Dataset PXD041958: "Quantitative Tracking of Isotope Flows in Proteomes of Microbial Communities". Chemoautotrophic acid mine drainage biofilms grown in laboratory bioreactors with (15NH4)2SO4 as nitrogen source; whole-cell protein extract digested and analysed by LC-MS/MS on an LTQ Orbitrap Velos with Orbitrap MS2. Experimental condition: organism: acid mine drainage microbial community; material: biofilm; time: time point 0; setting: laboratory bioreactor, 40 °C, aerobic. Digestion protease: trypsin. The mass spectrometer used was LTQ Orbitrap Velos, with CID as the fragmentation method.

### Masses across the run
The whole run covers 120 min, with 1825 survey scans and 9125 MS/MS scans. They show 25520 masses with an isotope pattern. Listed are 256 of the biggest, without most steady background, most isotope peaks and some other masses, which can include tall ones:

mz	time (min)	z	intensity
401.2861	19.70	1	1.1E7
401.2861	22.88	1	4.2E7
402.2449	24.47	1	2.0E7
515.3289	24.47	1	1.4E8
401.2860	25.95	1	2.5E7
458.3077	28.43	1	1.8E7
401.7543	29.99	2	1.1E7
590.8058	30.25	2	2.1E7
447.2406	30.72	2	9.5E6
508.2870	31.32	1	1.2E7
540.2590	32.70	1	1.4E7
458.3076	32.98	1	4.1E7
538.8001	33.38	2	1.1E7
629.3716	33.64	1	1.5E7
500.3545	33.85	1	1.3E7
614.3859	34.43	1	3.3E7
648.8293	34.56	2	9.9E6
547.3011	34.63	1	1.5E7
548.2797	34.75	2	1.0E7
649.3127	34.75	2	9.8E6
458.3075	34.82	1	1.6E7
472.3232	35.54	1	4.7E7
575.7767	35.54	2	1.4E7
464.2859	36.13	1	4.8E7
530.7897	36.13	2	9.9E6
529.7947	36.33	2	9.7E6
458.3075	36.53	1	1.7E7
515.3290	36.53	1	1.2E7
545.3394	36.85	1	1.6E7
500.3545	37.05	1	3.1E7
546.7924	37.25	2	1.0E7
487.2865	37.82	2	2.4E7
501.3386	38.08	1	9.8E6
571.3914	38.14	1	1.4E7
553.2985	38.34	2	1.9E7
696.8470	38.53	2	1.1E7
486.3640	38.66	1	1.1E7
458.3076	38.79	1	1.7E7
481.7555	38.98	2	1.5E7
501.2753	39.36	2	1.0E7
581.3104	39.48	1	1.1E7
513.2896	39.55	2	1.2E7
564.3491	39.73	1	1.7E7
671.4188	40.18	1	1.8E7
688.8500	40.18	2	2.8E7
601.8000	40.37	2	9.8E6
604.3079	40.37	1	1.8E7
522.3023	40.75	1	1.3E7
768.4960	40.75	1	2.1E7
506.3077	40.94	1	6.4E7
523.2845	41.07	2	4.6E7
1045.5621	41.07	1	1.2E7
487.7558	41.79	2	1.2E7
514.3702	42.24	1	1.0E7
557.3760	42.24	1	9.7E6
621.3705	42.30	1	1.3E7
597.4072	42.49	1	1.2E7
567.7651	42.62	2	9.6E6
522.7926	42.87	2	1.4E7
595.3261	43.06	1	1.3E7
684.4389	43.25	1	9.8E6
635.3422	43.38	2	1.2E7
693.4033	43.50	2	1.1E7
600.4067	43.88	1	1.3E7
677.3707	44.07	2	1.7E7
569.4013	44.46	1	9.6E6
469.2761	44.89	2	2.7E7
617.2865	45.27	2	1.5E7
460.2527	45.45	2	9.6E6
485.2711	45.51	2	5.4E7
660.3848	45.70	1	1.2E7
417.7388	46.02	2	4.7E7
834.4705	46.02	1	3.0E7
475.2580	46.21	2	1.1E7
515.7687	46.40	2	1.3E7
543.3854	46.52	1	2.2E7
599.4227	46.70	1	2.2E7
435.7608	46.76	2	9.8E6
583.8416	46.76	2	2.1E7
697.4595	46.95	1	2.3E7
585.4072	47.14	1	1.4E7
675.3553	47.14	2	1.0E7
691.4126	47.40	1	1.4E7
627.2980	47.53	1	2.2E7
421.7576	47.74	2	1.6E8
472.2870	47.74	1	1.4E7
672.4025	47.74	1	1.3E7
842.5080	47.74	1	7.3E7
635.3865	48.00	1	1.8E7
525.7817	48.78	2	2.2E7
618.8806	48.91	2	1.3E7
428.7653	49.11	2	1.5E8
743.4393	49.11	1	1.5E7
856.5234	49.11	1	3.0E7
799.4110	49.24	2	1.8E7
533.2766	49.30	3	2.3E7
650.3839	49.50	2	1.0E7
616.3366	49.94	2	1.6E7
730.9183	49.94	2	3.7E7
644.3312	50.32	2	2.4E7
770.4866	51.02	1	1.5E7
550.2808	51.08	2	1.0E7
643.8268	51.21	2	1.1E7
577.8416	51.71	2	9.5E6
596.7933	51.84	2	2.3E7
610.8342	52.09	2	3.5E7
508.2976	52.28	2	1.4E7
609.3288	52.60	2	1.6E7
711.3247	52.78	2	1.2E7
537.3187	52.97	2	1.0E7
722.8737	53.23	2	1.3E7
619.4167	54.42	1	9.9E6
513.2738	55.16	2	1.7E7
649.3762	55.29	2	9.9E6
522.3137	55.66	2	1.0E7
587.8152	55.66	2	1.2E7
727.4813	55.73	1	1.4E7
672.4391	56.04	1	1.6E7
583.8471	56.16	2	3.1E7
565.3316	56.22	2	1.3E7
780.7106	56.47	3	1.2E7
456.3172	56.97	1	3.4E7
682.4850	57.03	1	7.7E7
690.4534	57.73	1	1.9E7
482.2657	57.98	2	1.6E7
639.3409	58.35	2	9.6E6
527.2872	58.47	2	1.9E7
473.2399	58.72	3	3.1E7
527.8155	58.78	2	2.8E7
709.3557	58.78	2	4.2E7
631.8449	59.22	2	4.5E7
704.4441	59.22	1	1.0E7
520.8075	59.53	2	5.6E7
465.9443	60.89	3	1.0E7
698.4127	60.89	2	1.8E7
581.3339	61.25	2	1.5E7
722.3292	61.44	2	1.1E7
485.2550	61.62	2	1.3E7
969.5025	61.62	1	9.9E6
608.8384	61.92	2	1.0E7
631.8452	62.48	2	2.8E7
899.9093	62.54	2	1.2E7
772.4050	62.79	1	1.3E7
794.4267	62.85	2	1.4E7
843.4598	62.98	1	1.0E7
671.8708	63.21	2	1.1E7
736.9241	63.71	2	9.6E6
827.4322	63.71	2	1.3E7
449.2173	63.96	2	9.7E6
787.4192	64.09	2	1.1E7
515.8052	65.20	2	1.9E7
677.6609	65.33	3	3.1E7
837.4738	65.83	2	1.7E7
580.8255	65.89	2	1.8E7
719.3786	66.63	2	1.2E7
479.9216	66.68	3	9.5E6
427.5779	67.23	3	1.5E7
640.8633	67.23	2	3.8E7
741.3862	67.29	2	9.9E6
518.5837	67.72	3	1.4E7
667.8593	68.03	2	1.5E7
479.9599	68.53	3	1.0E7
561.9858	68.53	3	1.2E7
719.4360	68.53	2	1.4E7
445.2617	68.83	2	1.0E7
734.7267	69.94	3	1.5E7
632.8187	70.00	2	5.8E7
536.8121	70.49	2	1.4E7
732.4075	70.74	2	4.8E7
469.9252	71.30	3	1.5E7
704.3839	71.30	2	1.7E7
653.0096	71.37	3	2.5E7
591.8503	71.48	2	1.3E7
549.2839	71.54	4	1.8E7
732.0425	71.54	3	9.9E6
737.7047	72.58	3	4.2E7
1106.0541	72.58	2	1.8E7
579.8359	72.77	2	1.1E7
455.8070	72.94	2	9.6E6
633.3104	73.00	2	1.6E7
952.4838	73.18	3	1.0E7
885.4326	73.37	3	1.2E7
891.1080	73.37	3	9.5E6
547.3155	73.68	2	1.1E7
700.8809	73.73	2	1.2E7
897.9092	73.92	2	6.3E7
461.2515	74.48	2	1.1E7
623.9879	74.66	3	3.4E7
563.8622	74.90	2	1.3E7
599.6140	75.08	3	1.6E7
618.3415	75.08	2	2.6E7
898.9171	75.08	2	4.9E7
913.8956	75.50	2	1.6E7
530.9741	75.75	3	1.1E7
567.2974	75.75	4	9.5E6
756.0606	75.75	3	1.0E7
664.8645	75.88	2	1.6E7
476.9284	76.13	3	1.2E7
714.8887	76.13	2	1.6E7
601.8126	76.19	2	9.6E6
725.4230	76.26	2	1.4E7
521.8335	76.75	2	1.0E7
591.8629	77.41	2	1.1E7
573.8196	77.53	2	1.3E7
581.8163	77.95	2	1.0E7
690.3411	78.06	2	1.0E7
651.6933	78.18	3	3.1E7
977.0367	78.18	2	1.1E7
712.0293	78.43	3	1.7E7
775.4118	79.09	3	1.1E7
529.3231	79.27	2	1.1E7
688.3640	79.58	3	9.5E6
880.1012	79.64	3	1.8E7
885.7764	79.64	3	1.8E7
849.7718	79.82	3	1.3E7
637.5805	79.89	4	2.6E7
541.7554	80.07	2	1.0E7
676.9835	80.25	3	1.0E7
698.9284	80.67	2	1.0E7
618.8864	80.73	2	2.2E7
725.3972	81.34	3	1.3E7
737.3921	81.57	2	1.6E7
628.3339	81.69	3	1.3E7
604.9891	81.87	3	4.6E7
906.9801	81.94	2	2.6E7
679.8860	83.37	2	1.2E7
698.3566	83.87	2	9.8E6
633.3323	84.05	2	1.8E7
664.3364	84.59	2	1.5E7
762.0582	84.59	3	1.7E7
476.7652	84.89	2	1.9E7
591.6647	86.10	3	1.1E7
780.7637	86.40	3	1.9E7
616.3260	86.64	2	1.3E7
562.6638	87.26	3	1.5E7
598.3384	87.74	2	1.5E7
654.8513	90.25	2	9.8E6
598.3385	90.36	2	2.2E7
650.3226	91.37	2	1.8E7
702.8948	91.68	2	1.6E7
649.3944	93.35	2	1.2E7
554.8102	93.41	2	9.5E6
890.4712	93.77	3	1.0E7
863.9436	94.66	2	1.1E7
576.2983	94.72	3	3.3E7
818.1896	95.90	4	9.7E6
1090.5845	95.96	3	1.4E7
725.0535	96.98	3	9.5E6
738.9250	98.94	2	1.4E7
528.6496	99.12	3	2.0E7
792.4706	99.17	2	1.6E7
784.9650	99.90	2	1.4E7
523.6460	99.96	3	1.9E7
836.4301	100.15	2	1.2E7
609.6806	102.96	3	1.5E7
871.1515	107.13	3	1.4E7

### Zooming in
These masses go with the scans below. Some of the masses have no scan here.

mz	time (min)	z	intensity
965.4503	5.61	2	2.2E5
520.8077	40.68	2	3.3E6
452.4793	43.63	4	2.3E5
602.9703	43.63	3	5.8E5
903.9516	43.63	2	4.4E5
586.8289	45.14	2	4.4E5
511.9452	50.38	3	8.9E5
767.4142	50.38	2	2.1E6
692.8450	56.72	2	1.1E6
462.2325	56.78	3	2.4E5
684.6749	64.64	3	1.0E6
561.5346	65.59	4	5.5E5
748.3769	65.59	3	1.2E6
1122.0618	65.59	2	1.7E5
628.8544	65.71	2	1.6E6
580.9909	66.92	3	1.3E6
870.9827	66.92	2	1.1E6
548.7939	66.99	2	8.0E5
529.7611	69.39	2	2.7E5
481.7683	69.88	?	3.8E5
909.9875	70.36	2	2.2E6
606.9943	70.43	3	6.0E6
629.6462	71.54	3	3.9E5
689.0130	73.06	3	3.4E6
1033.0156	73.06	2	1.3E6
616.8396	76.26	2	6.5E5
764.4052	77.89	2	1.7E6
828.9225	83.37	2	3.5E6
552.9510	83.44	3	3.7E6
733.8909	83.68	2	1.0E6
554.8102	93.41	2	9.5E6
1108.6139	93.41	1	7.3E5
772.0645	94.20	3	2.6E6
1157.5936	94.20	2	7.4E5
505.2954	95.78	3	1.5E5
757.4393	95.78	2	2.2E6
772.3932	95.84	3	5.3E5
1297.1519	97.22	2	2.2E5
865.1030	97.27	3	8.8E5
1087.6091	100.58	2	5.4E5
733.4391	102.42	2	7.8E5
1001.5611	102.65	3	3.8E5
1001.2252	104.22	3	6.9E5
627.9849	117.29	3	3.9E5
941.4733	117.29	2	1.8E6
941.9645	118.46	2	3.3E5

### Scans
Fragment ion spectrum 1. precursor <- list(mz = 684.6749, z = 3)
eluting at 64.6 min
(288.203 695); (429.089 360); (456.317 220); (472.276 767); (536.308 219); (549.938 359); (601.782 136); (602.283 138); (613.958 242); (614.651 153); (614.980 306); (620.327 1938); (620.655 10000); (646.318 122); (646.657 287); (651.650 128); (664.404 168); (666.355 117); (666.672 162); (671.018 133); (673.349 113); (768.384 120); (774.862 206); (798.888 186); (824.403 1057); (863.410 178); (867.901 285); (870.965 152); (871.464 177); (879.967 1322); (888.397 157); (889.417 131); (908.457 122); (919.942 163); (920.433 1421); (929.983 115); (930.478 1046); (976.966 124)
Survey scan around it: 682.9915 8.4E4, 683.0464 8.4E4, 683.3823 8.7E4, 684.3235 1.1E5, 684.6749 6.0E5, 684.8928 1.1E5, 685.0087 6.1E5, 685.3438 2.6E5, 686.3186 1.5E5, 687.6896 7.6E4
Peak identities: none made
Sequences that fit: unidentified

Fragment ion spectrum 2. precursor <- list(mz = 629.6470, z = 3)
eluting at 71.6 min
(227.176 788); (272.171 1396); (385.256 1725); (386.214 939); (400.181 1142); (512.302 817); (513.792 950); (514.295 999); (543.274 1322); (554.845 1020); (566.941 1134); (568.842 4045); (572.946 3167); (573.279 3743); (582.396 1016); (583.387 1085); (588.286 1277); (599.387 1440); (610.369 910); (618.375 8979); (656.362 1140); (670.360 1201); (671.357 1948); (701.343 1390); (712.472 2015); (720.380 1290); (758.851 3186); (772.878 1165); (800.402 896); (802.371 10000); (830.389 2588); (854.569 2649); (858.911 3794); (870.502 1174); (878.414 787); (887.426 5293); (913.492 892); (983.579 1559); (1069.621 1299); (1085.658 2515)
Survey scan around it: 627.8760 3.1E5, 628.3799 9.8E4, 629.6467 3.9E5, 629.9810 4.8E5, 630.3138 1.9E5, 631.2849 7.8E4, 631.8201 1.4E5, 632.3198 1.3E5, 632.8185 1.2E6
Peak identities:
y14++	802.371
y16++	887.426
y15++	858.911
b6	573.279
y13++	758.851
y15+++	572.946
y12++	701.343
y16-H2O++	878.414
Sequences that fit:
- LGLSDSNSGVFYGKWEK (prob. 90%)

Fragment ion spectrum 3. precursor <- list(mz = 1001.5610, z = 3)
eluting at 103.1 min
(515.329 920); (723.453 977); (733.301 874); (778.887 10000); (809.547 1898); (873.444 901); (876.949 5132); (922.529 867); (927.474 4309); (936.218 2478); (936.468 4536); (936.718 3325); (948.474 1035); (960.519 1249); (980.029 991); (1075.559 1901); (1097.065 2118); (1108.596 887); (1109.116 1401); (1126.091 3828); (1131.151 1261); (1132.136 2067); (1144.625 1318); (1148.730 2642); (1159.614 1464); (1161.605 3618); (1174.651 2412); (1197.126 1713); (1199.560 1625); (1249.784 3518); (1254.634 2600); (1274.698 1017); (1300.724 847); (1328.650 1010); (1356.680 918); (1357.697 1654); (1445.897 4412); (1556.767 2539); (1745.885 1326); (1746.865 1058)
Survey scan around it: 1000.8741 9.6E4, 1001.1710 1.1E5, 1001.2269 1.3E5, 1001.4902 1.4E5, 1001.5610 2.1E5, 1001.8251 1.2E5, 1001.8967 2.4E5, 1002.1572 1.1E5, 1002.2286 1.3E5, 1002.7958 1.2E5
Peak identities:
b13	1445.897
b11	1249.784
b10	1148.730
b7	809.547
y10	1159.614
b13++	723.453
y4	515.329
Sequences that fit:
- VIEIIKLPEITPVPNANPFQ(+0.98)DGVINLR isolated at M+2 (prob. 40%)
- VIEIIKLPEITPVPNANPFQDGVIN(+0.98)LR isolated at M+2 (prob. 10%)

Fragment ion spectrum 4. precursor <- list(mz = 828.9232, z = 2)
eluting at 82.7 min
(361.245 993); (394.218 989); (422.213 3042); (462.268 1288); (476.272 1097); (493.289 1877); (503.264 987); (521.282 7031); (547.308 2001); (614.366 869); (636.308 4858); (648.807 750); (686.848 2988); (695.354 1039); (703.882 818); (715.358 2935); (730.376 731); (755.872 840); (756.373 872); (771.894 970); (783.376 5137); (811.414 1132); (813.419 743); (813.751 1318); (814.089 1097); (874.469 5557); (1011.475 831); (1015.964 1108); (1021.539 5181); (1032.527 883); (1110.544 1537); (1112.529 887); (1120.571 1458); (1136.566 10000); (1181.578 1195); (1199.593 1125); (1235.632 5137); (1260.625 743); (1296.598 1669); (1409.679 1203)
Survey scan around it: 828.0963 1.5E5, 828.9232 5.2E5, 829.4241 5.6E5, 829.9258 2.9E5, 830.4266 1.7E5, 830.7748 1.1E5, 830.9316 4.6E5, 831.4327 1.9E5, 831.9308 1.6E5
Peak identities:
y10	1136.566
b6	521.282
y8	874.469
y9	1021.539
b8	783.376
y11	1235.632
b7	636.308
b5	422.213
y12++	686.848
y13++	715.358
y5	547.308
a6	493.289
b13	1296.598
b11	1110.544
b14	1409.679
b12	1181.578
y4	476.272
y3	361.245
a5	394.218
y14++	771.894
b15++ iso1	756.373
b15++	755.872
b10	1011.475
b13++	648.807
Sequences that fit:
- GGLGHVN(+0.98)FPMVADLTK (prob. 99%)

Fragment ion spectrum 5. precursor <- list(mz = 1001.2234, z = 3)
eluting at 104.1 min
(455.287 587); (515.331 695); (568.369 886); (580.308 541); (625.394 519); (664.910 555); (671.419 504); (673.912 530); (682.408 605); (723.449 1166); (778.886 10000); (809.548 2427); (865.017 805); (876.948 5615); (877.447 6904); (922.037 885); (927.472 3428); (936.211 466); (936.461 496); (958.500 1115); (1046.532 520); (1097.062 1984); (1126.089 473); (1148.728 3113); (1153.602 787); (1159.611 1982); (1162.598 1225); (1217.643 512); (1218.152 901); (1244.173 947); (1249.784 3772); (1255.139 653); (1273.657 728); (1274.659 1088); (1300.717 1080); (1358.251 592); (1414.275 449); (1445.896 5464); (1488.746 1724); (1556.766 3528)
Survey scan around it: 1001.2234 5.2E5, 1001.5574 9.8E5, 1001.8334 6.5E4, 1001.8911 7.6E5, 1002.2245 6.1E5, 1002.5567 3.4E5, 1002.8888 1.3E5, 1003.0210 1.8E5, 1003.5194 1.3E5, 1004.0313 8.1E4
Peak identities:
y14++	778.886
y16++ iso1	877.447
y16++	876.948
b13	1445.896
b11	1249.784
y14	1556.766
y17++	927.472
b10	1148.728
b7	809.548
y20++	1097.062
y10	1159.611
b13++	723.449
y11 iso1	1274.659
b24++	1300.717
b23++	1244.173
y22++ iso1	1218.152
b5	568.369
b17++	922.037
b16++	865.017
y21++	1153.602
y11	1273.657
y4	515.331
b4	455.287
b12-H2O++	664.910
y10++	580.308
b12++	673.912
b11++	625.394
y22++	1217.643
y6	671.419
b26++	1414.275
Sequences that fit:
- VIEIIKLPEITPVPN(+0.98)ANPFQ(+0.98)DGVINLR (prob. 90%)
- VIEIIKLPEITPVPNAN(+0.98)PFQ(+0.98)DGVINLR (prob. 5%)

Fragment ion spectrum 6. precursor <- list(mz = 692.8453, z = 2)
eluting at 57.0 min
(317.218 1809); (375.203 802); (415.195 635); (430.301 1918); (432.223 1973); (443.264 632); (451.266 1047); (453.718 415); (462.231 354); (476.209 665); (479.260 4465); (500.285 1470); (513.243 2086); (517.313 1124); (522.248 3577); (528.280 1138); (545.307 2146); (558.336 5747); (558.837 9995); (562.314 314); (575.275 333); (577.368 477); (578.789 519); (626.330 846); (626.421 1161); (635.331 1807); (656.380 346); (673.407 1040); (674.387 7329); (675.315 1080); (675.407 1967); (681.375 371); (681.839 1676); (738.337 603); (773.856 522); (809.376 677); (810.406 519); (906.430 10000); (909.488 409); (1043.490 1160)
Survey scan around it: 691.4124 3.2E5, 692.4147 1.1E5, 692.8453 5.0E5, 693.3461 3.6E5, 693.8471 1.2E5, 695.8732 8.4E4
Peak identities:
y8	906.430
b4	479.260
y9++	522.248
y9-H2O++	513.243
y11++	635.331
y9	1043.490
a4	451.266
b11++	626.330
y7	809.376
y4	476.209
y6	738.337
y10++	578.789
b7	810.406
y8++	453.718
b8	909.488
y5	575.275
Sequences that fit:
- DLIHPAYVGRED (prob. 99%)

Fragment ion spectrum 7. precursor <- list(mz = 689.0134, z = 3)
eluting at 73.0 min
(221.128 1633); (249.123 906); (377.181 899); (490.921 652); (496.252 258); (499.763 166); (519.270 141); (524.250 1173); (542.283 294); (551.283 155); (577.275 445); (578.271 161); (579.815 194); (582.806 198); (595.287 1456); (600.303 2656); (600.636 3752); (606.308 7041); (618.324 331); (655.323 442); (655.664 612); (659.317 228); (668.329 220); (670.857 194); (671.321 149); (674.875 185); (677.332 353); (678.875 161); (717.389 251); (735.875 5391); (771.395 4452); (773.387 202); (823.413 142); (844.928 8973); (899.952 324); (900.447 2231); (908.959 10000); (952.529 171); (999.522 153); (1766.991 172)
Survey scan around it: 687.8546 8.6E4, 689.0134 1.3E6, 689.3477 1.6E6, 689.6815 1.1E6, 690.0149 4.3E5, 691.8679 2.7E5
Peak identities:
y16++	908.959
y15++	844.928
y16+++	606.308
y13++	735.875
y14++	771.395
a2	221.128
b5	595.287
b4	524.250
b2	249.123
b3	377.181
b5-H2O	577.275
y16-H2O++	899.952
y9-NH3++	542.283
a4	496.252
Sequences that fit:
- TFQFAPTDGEAYYVKVTK (prob. 60%)

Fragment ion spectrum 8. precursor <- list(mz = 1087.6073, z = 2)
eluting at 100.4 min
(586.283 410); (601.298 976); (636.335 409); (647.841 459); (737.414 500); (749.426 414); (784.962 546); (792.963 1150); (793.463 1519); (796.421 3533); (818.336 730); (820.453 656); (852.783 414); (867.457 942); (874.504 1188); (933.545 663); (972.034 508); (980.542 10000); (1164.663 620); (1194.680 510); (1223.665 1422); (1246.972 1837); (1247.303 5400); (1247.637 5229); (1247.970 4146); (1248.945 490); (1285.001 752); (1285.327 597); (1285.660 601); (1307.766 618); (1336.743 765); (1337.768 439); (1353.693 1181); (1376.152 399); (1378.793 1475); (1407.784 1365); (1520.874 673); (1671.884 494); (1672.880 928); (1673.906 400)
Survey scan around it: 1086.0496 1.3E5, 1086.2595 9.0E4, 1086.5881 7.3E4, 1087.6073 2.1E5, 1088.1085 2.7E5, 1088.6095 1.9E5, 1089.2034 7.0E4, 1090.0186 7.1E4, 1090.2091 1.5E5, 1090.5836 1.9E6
Peak identities:
y8	980.542
y6	796.421
b13	1378.793
y10	1223.665
y12	1407.784
y15++	874.504
y7	867.457
y11	1336.743
y13	1520.874
b9-H2O	933.545
b8-H2O	820.453
b12	1307.766
b11	1194.680
y17-NH3++	972.034
b7-H2O	749.426
y4	586.283
b6-H2O	636.335
Sequences that fit:
- TIPDNLIALKN(+0.98)LAPLYFEK (prob. 98%)

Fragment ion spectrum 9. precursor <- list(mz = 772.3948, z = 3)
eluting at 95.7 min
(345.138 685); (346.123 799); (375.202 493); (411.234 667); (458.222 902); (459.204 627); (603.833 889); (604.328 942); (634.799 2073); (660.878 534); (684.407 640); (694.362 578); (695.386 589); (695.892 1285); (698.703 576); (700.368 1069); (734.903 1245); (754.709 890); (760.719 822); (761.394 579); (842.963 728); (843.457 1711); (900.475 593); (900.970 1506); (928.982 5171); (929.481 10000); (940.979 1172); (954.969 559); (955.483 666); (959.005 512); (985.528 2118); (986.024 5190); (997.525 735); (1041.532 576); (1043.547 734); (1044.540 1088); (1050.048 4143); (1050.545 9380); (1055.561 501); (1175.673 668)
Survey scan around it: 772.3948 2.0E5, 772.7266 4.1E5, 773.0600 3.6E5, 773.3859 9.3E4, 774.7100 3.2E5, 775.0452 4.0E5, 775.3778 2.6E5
Peak identities:
y17++ iso1	929.481
y19++ iso1	1050.545
y18++ iso1	986.024
y17++	928.982
y19++	1050.048
y18++	985.528
y15++ iso1	843.457
y16++ iso1	900.970
y13++	695.892
y19+++	700.368
b4	458.222
y11++	603.833
y15++	842.963
b3	345.138
y7++	411.234
y6	684.407
y16++	900.475
y19-NH3++	1041.532
Sequences that fit:
- SQQ(+0.98)LGDFFALSQLGHPVAELR isolated at M+1 (prob. 60%)
- SQ(+0.98)Q(+0.98)LGDFFALSQLGHPVAELR (prob. 20%)
- SQ(+0.98)QLGDFFALSQLGHPVAELR isolated at M+1 (prob. 5%)

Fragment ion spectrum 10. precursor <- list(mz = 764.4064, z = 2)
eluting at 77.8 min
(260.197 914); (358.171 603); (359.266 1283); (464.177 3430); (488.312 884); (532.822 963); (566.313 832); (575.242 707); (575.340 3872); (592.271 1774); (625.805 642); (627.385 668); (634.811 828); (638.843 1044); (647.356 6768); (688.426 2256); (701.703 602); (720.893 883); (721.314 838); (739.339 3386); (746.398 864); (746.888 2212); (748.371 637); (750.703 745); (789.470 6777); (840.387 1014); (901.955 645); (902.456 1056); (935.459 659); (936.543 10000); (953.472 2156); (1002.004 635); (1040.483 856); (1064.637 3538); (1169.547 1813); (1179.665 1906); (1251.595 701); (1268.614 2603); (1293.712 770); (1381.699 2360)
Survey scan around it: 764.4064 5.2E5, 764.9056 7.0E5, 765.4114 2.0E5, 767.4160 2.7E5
Peak identities:
y8	936.543
y7	789.470
y11++	647.356
y5	575.340
y9	1064.637
b4	464.177
b6	739.339
b11	1268.614
b12	1381.699
y6	688.426
b8	953.472
y10	1179.665
b10	1169.547
b5	592.271
y3	359.266
y11-NH3++	638.843
b7	840.387
y9++	532.822
y2	260.197
y4	488.312
y12++	720.893
b11++	634.811
y11	1293.712
b5-NH3	575.242
b11-NH3	1251.595
b8-H2O	935.459
b11-H2O++	625.805
internal NDK	358.171
Sequences that fit:
- SFNDKFTLSEVLK (prob. 99%)

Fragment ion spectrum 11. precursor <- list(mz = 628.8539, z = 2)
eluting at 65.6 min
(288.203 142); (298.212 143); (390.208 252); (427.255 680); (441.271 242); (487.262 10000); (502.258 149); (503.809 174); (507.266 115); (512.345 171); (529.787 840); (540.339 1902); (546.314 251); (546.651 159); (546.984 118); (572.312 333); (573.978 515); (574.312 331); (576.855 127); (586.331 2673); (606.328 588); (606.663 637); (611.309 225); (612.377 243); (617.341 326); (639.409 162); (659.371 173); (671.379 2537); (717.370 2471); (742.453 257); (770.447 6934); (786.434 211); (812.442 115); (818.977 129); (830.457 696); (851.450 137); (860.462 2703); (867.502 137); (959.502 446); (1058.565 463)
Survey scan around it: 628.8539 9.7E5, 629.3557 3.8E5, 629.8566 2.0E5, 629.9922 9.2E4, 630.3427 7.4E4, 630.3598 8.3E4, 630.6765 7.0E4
Peak identities:
y4	487.262
b7	770.447
y5	586.331
b6	671.379
y6	717.370
b5	540.339
y9++	529.787
y7	830.457
b4	427.255
y9	1058.565
y8	959.502
a7	742.453
y3	390.208
internal VVEI	441.271
a5	512.345
b3	298.212
b8	867.502
y7-H2O	812.442
Sequences that fit:
- VVVEIMVPSQR (prob. 99%)

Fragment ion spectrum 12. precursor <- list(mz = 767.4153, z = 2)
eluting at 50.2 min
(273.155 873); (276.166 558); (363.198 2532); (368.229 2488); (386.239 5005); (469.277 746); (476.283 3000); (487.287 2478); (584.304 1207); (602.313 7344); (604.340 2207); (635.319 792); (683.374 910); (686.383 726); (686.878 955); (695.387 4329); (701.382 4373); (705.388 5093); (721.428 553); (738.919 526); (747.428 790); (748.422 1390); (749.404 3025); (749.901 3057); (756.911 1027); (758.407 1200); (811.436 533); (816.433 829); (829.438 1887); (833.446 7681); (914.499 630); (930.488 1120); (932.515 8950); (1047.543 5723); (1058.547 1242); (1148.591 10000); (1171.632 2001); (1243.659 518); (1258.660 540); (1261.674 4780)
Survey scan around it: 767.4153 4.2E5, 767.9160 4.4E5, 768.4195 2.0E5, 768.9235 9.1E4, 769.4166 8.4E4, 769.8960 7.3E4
Peak identities:
y10	1148.591
y8	932.515
y7	833.446
b6	602.313
y9	1047.543
y6	705.388
b4	386.239
y11	1261.674
b7	701.382
y12++	695.387
y4	476.283
y3	363.198
b4-H2O	368.229
b5	487.287
y5	604.340
b11	1171.632
b8	829.438
b10	1058.547
b6-H2O	584.304
precursor-H2O++	758.407
b9	930.488
y12-NH3++	686.878
b7-H2O	683.374
b3	273.155
b5-H2O	469.277
y12-H2O++	686.383
y8-H2O	914.499
y2	276.166
b12	1258.660
b8-H2O	811.436
y11-H2O	1243.659
Sequences that fit:
- SGKLTDVQTQLSTR (prob. 99%)

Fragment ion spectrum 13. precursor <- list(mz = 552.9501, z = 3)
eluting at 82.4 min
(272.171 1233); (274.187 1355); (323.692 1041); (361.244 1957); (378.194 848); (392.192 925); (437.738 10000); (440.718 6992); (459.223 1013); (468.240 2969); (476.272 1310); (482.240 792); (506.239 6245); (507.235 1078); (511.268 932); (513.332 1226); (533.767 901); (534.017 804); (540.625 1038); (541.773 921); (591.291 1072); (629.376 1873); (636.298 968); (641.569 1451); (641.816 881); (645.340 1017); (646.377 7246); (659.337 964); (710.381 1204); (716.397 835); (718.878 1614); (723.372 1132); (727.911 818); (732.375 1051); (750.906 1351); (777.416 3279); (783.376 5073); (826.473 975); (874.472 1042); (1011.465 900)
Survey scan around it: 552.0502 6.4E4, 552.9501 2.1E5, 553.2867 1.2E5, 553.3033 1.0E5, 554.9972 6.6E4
Same neutral mass as scan 4, in a different charge state and at about the same time. The peaks in common include that scan's b8, b10, y3, y4 and y8.
Peak identities:
y8++	437.738
y6	646.377
b9++	440.718
b10++	506.239
b8	783.376
y7	777.416
y3	361.244
y4	476.272
b12++	591.291
y8	874.472
y6++	323.692
internal VN(+0.98)FP	459.223
y9++	511.268
b8++	392.192
b10	1011.465
Sequences that fit:
- GGLGHVN(+0.98)FPMVADLTK (prob. 80%)

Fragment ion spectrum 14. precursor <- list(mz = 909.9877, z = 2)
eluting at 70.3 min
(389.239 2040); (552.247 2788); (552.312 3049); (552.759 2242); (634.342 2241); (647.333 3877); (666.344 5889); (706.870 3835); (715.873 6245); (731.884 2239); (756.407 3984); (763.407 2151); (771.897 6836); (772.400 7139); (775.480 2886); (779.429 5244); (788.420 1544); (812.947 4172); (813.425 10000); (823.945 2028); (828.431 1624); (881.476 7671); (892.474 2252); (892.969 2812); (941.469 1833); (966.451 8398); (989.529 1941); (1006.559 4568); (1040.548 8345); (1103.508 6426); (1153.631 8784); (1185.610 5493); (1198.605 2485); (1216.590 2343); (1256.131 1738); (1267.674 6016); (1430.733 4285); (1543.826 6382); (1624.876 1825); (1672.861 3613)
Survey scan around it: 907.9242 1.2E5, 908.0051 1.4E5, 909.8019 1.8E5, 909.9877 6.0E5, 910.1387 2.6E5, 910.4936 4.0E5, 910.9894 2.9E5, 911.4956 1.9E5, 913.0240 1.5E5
Peak identities:
b9	813.425
b12	1153.631
b11	1040.548
b15	1543.826
b14++	715.873
b13	1267.674
y5	666.344
y6	779.429
y8	1006.559
b14	1430.733
b14-H2O++	706.870
b16	1672.861
b13++	634.342
y13++	731.884
b15-H2O++	763.407
y3	389.239
y15++	823.945
y8-NH3	989.529
b10	941.469
b16-NH3++	828.431
y14++	788.420
Sequences that fit:
- ATAIGAGRDQVLNYLEK (prob. 99%)

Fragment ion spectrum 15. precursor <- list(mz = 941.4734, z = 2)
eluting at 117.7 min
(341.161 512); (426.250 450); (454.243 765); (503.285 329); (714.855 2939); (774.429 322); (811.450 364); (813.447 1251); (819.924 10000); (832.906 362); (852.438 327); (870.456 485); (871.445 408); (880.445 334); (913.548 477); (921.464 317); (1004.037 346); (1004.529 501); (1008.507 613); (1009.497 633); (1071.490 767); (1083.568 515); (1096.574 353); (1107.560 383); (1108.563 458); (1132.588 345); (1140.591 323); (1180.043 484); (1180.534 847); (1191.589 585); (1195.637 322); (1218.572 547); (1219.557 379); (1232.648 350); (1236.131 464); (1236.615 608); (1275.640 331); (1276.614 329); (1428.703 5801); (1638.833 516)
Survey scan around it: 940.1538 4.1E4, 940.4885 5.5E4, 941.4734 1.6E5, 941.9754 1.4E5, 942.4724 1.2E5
Peak identities:
y13++	819.924
y11	1428.703
y11++	714.855
y8	1071.490
b4	454.243
y9	1218.572
y13	1638.833
b3	341.161
a4	426.250
b7	811.450
y4	503.285
Sequences that fit:
- GWPLPLFEEYFDQIK (prob. 90%)

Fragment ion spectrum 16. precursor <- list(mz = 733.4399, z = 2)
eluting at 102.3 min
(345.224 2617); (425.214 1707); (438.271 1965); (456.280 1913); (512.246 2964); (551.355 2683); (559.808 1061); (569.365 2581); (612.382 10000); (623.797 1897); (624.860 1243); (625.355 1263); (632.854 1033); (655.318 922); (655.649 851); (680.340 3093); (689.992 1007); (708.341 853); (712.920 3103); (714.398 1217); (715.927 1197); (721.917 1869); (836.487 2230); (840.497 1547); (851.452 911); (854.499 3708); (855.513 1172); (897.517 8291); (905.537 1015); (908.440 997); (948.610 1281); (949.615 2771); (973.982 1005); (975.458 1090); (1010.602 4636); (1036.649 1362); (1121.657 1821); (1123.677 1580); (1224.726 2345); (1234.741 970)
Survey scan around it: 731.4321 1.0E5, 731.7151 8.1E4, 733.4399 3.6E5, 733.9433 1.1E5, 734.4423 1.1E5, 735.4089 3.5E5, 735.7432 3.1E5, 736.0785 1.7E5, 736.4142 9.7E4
Peak identities:
y6	612.382
y9	897.517
y10	1010.602
b8	854.499
b5-H2O	551.355
y3	345.224
b5	569.365
y12	1224.726
b8-H2O	836.487
b4-H2O	438.271
b4	456.280
b11	1121.657
y11	1123.677
y8	840.497
b12	1234.741
Sequences that fit:
- IQTILGDLPGILGR (prob. 99%)

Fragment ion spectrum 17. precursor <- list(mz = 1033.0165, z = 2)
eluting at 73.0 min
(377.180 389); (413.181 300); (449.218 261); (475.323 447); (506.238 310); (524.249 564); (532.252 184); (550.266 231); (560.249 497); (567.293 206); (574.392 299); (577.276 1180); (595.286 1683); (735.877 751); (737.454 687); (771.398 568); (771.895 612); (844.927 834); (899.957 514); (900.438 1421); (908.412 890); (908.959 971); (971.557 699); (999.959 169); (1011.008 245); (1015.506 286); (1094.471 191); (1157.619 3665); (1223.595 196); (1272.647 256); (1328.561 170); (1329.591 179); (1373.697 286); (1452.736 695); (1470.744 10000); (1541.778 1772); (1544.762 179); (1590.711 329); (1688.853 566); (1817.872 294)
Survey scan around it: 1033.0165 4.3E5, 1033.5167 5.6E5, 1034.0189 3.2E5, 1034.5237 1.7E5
Peak identities:
y13	1470.744
y10	1157.619
y14	1541.778
b5	595.286
b16-H2O++	900.438
b5-H2O	577.276
y16++	908.959
b8	908.412
y15++	844.927
y13++	735.877
y8	971.557
y13-H2O	1452.736
y6	737.454
y14++ iso1	771.895
y14++	771.398
y15	1688.853
b4	524.249
y16-H2O++	899.957
y4	475.323
b3	377.180
b14	1590.711
b4-H2O	506.238
y5	574.392
b16	1817.872
y12	1373.697
y11	1272.647
a5	567.293
b10	1094.471
Sequences that fit:
- TFQFAPTDGEAYYVKVTK (prob. 99%)

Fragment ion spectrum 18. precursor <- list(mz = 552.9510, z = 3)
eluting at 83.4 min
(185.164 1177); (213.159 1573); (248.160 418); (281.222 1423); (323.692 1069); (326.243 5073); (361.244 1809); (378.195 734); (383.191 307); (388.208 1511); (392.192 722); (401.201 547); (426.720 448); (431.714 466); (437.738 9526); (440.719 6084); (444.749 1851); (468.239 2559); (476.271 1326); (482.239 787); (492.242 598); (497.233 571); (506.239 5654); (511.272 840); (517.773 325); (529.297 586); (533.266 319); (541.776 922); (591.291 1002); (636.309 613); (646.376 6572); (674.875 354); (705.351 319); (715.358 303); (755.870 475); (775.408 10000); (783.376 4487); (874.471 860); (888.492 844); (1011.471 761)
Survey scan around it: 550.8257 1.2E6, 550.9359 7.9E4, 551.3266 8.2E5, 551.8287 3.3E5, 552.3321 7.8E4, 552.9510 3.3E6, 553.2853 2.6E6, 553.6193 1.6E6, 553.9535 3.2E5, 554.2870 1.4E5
Same neutral mass as scan 4, in a different charge state. The peaks in common include that scan's b7, b8, b10, b15++, y3, y4, y8 and y13++.
Peak identities:
y8++	437.738
y6	646.376
b9++	440.719
b10++	506.239
b8	783.376
y3	361.244
y4	476.271
y6++	323.692
b12++	591.291
y8	874.471
y9++	511.272
b10	1011.471
b8++	392.192
b7	636.309
y5-H2O	529.297
b10-H2O++	497.233
internal ADLT	401.201
b15++	755.870
b9-H2O++	431.714
y2	248.160
b14++	705.351
b8-H2O++	383.191
y13++	715.358
Sequences that fit:
- GGLGHVN(+0.98)FPMVADLTK (prob. 95%)

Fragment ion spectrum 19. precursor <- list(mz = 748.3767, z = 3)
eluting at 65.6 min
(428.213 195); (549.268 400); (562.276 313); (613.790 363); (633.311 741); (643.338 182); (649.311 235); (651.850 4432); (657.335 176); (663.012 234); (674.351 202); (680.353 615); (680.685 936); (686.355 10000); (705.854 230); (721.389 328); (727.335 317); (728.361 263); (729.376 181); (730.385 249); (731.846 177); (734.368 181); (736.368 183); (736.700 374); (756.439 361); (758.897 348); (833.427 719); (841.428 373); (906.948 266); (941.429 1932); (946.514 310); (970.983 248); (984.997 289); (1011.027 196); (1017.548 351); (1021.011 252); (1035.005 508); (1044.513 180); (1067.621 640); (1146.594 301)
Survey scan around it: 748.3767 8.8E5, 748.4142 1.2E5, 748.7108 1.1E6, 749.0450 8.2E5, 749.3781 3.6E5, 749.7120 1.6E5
Peak identities:
y19+++	686.355
y12++	651.850
b9	941.429
y6	633.311
y8	833.427
b20++	1035.005
b10++	549.268
b16++	841.428
b11++	613.790
y10	1017.548
y14++	758.897
b7	727.335
y5	562.276
y9	946.514
y11	1146.594
y18-NH3++	984.997
b17++	906.948
b18++	970.983
b12++	649.311
b13++	705.854
y12-NH3++	643.338
y7-NH3	729.376
Sequences that fit:
- GEAPSREVDREALSIAMQGAR (prob. 99%)

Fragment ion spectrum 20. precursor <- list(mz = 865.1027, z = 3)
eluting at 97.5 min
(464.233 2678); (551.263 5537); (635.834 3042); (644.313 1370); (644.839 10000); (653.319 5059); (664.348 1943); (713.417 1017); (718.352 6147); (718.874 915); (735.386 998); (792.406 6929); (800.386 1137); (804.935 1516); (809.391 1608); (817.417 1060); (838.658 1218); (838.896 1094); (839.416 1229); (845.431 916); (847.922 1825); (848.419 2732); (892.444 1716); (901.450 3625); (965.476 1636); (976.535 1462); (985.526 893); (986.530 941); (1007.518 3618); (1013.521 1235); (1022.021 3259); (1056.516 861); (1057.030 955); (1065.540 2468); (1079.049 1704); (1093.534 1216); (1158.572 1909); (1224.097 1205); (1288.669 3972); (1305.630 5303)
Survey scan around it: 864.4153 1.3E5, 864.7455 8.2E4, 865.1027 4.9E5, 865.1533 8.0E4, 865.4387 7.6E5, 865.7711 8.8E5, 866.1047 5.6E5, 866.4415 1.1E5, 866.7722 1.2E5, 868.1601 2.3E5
Peak identities:
y12++	644.839
y7	792.406
y6-NH3	718.352
y4	551.263
b11	1305.630
b11++	653.319
y12	1288.669
b16++	901.450
b19++	1022.021
y12-H2O++	635.834
y3	464.233
b20++	1065.540
y5	664.348
b10	1158.572
b16-H2O++	892.444
b18++	965.476
b14++	809.391
y9	976.535
b11-H2O++	644.313
b22++	1224.097
b14-H2O++	800.386
b6	713.417
y6	735.386
b20-NH3++	1057.030
y8-H2O	845.431
Sequences that fit:
- KIQETLTDDNFPNTIAGAISWMK (prob. 90%)

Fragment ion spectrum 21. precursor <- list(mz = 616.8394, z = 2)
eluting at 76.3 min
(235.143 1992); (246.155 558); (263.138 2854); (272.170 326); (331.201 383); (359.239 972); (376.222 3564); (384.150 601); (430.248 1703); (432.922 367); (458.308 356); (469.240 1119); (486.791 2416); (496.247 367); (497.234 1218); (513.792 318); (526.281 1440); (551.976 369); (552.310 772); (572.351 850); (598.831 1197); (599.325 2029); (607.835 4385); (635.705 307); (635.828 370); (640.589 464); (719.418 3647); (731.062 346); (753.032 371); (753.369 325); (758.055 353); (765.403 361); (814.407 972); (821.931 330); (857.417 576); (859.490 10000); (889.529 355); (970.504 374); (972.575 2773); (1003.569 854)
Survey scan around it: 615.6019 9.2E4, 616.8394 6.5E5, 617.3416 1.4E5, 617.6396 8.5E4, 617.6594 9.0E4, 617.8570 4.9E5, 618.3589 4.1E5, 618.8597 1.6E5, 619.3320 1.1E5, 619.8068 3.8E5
Peak identities:
precursor-H2O++	607.835
y6	719.418
b5-NH3	497.234
y3	359.239
y9	1003.569
y5	572.351
b4-NH3	384.150
b8-NH3	857.417
y2	246.155
b9-NH3	970.504
b5-H2O	496.247
y4	458.308
y8	889.529
Sequences that fit:
- QTNGIFNVLAR (prob. 99%)

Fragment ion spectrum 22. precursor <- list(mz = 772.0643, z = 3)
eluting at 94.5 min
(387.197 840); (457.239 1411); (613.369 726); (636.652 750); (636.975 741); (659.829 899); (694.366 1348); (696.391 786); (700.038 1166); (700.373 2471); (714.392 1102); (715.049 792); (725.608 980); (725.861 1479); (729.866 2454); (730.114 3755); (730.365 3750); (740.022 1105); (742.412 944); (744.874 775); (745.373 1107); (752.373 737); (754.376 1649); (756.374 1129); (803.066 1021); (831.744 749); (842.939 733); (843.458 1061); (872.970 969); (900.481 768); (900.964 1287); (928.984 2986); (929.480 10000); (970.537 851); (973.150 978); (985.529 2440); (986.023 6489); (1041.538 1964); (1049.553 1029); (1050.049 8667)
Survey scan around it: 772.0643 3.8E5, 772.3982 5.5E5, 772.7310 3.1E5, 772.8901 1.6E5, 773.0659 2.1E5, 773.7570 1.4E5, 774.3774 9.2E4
Peak identities:
y17++	929.480
y19++	1050.049
y18++	986.023
y19+++	700.373
y19-NH3++	1041.538
b4	457.239
y16++	900.964
y15++	843.458
y13++	696.391
Sequences that fit:
- SQQLGDFFALSQ(+0.98)LGHPVAELR (prob. 70%)

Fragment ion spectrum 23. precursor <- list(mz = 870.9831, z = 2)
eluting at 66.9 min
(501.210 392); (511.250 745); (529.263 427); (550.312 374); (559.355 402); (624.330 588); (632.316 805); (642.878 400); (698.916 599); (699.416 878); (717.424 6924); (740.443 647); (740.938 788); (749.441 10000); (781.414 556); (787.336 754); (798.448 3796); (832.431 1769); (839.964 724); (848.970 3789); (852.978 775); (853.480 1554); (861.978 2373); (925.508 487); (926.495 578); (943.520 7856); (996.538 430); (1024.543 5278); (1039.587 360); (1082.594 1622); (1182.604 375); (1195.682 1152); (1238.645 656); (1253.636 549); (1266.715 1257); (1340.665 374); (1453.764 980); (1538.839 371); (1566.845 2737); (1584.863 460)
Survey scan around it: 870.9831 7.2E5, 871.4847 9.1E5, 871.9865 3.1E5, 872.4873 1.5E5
Peak identities:
y14++	749.441
y9	943.520
y7	717.424
b10	1024.543
b8	798.448
b16	1566.845
precursor-H2O++	861.978
y10-NH3	1082.594
y12-NH3	1266.715
y11-NH3	1195.682
b15	1453.764
y7-H2O	699.416
y14-H2O++ iso1	740.938
b6-H2O	511.250
y14-H2O++	740.443
y13++	698.916
b7-H2O	624.330
y9-NH3	926.495
b8-NH3	781.414
b13	1253.636
y9-H2O	925.508
b6	529.263
y5	559.355
b12	1182.604
y10++	550.312
b14	1340.665
Sequences that fit:
- GGETLALRPEGTASLLR (prob. 99%)

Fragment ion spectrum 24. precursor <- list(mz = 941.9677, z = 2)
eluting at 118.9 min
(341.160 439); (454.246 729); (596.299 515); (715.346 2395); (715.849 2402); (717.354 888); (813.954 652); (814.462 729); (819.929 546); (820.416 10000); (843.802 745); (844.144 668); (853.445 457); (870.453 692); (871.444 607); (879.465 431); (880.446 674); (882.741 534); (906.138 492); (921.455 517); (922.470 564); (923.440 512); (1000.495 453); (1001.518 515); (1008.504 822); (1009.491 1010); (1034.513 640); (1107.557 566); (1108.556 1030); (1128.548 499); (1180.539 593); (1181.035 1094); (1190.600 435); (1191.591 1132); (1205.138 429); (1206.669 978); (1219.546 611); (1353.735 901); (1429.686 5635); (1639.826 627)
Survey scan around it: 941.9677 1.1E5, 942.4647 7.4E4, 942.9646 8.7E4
Peak identities:
y13++	820.416
y11	1429.686
y11++ iso1	715.849
y11++	715.346
b4	454.246
y13	1639.826
y9	1219.546
b3	341.160
Sequences that fit:
- GWPLPLFEEYFDQ(+0.98)IK (prob. 50%)

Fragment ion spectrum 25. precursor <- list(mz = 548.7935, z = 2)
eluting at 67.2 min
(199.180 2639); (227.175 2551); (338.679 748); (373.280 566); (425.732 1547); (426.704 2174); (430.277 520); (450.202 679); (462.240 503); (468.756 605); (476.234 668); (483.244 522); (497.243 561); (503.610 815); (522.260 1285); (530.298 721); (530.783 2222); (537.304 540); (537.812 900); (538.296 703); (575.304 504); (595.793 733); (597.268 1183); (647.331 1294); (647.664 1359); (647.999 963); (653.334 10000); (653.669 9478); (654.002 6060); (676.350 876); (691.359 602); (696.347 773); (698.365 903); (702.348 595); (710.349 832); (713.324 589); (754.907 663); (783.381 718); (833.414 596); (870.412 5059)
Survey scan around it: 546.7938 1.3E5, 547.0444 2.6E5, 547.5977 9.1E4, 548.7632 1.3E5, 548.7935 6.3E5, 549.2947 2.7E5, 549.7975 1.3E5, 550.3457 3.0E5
Peak identities:
y8	870.412
a2	199.180
b2	227.175
y8-H2O++	426.704
y6	696.347
b5-H2O	530.298
y7	783.381
b8-H2O	833.414
y9-H2O++	483.244
Sequences that fit:
- LLSSFCTVAR (prob. 90%)

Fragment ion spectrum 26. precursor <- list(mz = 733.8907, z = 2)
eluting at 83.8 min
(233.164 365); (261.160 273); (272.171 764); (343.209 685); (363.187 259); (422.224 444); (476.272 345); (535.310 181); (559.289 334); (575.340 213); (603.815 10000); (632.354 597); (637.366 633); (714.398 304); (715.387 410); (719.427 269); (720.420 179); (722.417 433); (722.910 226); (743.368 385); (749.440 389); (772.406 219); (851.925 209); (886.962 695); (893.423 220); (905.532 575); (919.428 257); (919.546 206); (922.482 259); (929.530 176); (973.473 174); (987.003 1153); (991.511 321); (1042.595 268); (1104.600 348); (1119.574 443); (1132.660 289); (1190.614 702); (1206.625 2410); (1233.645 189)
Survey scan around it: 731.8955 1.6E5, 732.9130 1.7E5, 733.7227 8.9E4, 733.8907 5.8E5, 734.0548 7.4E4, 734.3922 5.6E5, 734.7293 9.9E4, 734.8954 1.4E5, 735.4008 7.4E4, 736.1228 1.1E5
Peak identities:
y10++	603.815
y10	1206.625
a2	233.164
b9	1104.600
y4	476.272
b8	991.511
b2	261.160
y3	363.187
y5	575.340
b10	1233.645
Sequences that fit:
- FLPYEEIVLQ(+0.98)SK (prob. 70%)

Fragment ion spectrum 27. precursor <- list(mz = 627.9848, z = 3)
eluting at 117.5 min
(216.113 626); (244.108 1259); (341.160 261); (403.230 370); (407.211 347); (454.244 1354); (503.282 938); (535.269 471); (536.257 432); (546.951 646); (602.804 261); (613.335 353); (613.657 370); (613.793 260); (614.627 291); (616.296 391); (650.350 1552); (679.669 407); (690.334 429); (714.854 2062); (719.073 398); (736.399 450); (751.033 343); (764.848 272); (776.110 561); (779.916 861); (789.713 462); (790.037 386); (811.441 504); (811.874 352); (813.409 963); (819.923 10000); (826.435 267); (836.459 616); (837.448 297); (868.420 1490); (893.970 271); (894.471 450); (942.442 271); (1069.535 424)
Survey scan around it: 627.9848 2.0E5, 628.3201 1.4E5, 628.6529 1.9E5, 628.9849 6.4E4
The same neutral mass as scan 15, at another charge and at about the same time. Shared peaks include that scan's b3, b4, b7, y4, y11++ and y13++.
Peak identities:
y13++	819.923
y11++	714.854
y5	650.350
b4	454.244
b2	244.108
y6	813.409
y4	503.282
y13+++	546.951
a2	216.113
b7	811.441
y8++	536.257
b9	1069.535
internal PLFEE	616.296
y6++	407.211
b3	341.160
Sequences that fit:
- GWPLPLFEEYFDQIK (prob. 99%)

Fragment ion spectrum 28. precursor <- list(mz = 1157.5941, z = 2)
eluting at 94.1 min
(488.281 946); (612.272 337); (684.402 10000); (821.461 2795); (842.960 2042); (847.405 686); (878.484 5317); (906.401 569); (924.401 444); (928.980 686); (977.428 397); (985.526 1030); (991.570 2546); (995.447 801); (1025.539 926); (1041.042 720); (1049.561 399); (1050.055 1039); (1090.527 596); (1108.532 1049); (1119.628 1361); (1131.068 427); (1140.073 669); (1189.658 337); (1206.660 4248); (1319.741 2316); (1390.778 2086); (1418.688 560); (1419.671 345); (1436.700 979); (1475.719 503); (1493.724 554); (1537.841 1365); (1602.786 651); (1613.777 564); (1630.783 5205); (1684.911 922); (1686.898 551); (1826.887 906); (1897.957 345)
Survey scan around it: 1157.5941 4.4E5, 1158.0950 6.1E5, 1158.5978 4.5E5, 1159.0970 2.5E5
Peak identities:
y6	684.402
y8	878.484
b15	1630.783
y11	1206.660
y7	821.461
y9	991.570
y12	1319.741
y13	1390.778
y15++	842.960
y14	1537.841
y10	1119.628
b10	1108.532
y19++	1050.055
y18++	985.526
b13	1436.700
y4	488.281
y15	1684.911
b17	1826.887
b9	995.447
y19-H2O++	1041.042
y17++	928.980
a15	1602.786
b10-H2O	1090.527
b8-H2O	906.401
b13-H2O	1418.688
b14	1493.724
b14-H2O	1475.719
b8	924.401
b9-H2O	977.428
b13-NH3	1419.671
b18	1897.957
Sequences that fit:
- SQQ(+0.98)LGDFFALSQLGHPVAELR (prob. 55%)
- SQ(+0.98)QLGDFFALSQLGHPVAELR (prob. 40%)

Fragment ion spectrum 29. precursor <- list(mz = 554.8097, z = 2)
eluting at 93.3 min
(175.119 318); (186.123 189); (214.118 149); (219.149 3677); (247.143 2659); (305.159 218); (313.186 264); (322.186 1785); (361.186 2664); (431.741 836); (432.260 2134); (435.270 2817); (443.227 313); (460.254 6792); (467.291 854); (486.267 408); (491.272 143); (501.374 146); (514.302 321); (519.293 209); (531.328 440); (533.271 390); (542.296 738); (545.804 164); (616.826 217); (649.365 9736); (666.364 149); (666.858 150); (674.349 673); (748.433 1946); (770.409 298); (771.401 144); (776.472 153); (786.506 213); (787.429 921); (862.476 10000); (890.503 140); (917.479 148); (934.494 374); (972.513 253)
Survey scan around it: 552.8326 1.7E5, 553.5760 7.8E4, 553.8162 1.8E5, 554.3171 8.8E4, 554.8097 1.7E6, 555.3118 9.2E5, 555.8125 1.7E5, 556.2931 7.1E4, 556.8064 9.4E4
Peak identities:
y7	862.476
y5	649.365
b4	460.254
a2	219.149
y3	435.270
b3	361.186
b2	247.143
a4	432.260
y6	748.433
y2	322.186
b7	787.429
y7++	431.741
b5-NH3	542.296
b6	674.349
y4-NH3	533.271
b8	934.494
y1	175.119
b4-NH3	443.227
b7-NH3	770.409
internal VNV	313.186
y2-NH3	305.159
internal VN-CO	186.123
precursor-H2O++	545.804
internal VN	214.118
b8-NH3	917.479
Sequences that fit:
- FVNVVDLFR (prob. 99%)

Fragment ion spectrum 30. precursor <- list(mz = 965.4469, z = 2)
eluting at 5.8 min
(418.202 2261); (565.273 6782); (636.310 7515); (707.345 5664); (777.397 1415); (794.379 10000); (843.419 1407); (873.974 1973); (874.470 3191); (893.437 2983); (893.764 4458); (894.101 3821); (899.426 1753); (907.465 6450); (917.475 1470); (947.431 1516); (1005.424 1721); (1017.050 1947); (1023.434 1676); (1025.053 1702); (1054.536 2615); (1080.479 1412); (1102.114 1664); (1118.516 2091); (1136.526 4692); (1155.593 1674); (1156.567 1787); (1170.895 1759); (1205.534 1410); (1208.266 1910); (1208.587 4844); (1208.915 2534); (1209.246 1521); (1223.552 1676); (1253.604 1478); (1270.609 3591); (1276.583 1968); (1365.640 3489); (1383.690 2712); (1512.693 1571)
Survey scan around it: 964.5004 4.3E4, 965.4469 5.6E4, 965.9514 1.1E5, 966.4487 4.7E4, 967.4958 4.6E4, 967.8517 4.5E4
Peak identities:
y8	794.379
y6	636.310
y5	565.273
y9	907.465
y7	707.345
b10	1136.526
y12	1270.609
b13	1365.640
y13	1383.690
y10	1054.536
y4	418.202
b10-H2O	1118.516
b12-H2O	1276.583
y17-NH3++	899.426
b9-H2O	1005.424
b9	1023.434
b11	1223.552
y11	1155.593
b14	1512.693
b11-H2O	1205.534
Sequences that fit:
- DASSWLDTFLSAAFEGGR (prob. 99%)

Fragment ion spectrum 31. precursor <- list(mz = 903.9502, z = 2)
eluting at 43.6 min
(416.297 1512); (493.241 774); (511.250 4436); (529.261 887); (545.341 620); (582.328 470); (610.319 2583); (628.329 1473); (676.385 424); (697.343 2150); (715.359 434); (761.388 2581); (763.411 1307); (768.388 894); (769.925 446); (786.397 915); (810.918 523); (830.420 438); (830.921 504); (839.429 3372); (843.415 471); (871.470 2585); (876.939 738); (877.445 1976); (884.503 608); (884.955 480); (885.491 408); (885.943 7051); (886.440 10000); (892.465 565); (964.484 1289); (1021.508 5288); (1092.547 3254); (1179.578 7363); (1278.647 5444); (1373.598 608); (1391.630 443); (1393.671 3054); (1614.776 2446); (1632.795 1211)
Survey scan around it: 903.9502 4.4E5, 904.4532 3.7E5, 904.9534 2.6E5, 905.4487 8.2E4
Peak identities:
y11	1179.578
y12	1278.647
y9	1021.508
y9++	511.250
y16++	839.429
y10	1092.547
y13	1393.671
b6-H2O	610.319
y14++	761.388
b16-H2O	1614.776
y13++	697.343
y7	877.445
y3	416.297
b6	628.329
y6	763.411
y8	964.484
b16	1632.795
b8	786.397
b8-H2O	768.388
b5	529.261
y4	545.341
b14-H2O	1373.598
y15++	810.918
y16-NH3++	830.921
b9	843.415
y16-H2O++	830.420
b7	715.359
y5	676.385
Sequences that fit:
- EGVKN(+0.98)VSAGSNSMELKR (prob. 99%)

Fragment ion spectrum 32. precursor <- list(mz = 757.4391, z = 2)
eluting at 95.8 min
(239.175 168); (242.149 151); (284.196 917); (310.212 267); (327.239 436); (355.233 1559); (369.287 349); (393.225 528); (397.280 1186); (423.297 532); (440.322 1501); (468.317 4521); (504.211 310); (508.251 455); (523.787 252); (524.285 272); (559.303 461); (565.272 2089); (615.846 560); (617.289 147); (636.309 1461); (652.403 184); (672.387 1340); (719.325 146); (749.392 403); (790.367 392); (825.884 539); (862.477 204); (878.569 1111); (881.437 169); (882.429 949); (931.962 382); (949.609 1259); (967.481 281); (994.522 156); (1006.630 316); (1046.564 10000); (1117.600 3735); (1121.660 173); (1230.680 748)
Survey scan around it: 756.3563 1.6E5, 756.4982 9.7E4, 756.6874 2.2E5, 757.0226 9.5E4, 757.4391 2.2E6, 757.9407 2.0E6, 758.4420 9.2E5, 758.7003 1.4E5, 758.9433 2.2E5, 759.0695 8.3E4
Peak identities:
y10	1046.564
b5	468.317
y11	1117.600
y5	565.272
internal LLAG	355.233
a5	440.322
y6	636.309
y13++	672.387
b10	949.609
b4	397.280
b9	878.569
b3	284.196
y12	1230.680
y12++	615.846
y3	393.225
y11++	559.303
y4	508.251
y7	749.392
a4	369.287
b11	1006.630
y10++ iso1	524.285
y10++	523.787
y8	862.477
b7	652.403
b12	1121.660
internal LAG	242.149
Sequences that fit:
- GILIAPSLLAGDFAR (prob. 99%)

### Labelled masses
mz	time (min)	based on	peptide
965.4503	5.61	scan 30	DASSWLDTFLSAAFEGGR
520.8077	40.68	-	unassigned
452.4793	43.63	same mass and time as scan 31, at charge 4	EGVKN(+0.98)VSAGSNSMELKR
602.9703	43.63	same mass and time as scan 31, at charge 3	EGVKN(+0.98)VSAGSNSMELKR
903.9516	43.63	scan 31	EGVKN(+0.98)VSAGSNSMELKR
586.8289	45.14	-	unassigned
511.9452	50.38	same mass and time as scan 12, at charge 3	SGKLTDVQTQLSTR
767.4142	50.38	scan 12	SGKLTDVQTQLSTR
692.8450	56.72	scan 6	DLIHPAYVGRED
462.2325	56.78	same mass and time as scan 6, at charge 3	DLIHPAYVGRED
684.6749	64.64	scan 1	unassigned
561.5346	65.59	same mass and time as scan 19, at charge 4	GEAPSREVDREALSIAMQGAR
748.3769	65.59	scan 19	GEAPSREVDREALSIAMQGAR
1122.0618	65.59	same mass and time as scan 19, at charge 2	GEAPSREVDREALSIAMQGAR
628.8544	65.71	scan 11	VVVEIMVPSQR
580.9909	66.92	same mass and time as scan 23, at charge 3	GGETLALRPEGTASLLR
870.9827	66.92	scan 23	GGETLALRPEGTASLLR
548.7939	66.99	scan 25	LLSSFCTVAR
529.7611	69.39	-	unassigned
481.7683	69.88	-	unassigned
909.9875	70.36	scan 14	ATAIGAGRDQVLNYLEK
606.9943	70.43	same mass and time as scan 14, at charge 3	ATAIGAGRDQVLNYLEK
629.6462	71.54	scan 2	LGLSDSNSGVFYGKWEK
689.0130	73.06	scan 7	TFQFAPTDGEAYYVKVTK (uncertain)
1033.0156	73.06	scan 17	TFQFAPTDGEAYYVKVTK
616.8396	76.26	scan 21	QTNGIFNVLAR
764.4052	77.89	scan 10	SFNDKFTLSEVLK
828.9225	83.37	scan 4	GGLGHVN(+0.98)FPMVADLTK
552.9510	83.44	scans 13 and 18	GGLGHVN(+0.98)FPMVADLTK
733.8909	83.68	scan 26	FLPYEEIVLQ(+0.98)SK (uncertain)
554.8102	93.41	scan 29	FVNVVDLFR
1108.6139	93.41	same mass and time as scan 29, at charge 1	FVNVVDLFR
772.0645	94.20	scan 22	SQQLGDFFALSQ(+0.98)LGHPVAELR (uncertain)
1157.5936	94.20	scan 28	SQQ(+0.98)LGDFFALSQLGHPVAELR (site uncertain)
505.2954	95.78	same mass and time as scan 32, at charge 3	GILIAPSLLAGDFAR
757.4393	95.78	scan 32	GILIAPSLLAGDFAR
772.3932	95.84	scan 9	SQQ(+0.98)LGDFFALSQLGHPVAELR isolated at M+1 (uncertain)
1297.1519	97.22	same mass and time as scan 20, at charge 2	KIQETLTDDNFPNTIAGAISWMK
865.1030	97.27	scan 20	KIQETLTDDNFPNTIAGAISWMK
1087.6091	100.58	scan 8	TIPDNLIALKN(+0.98)LAPLYFEK
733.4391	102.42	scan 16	IQTILGDLPGILGR
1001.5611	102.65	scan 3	VIEIIKLPEITPVPNANPFQ(+0.98)DGVINLR isolated at M+2 (only a guess)
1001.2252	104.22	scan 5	VIEIIKLPEITPVPN(+0.98)ANPFQ(+0.98)DGVINLR (site uncertain)
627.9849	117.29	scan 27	GWPLPLFEEYFDQIK
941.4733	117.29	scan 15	GWPLPLFEEYFDQIK
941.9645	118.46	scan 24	GWPLPLFEEYFDQ(+0.98)IK (only a guess)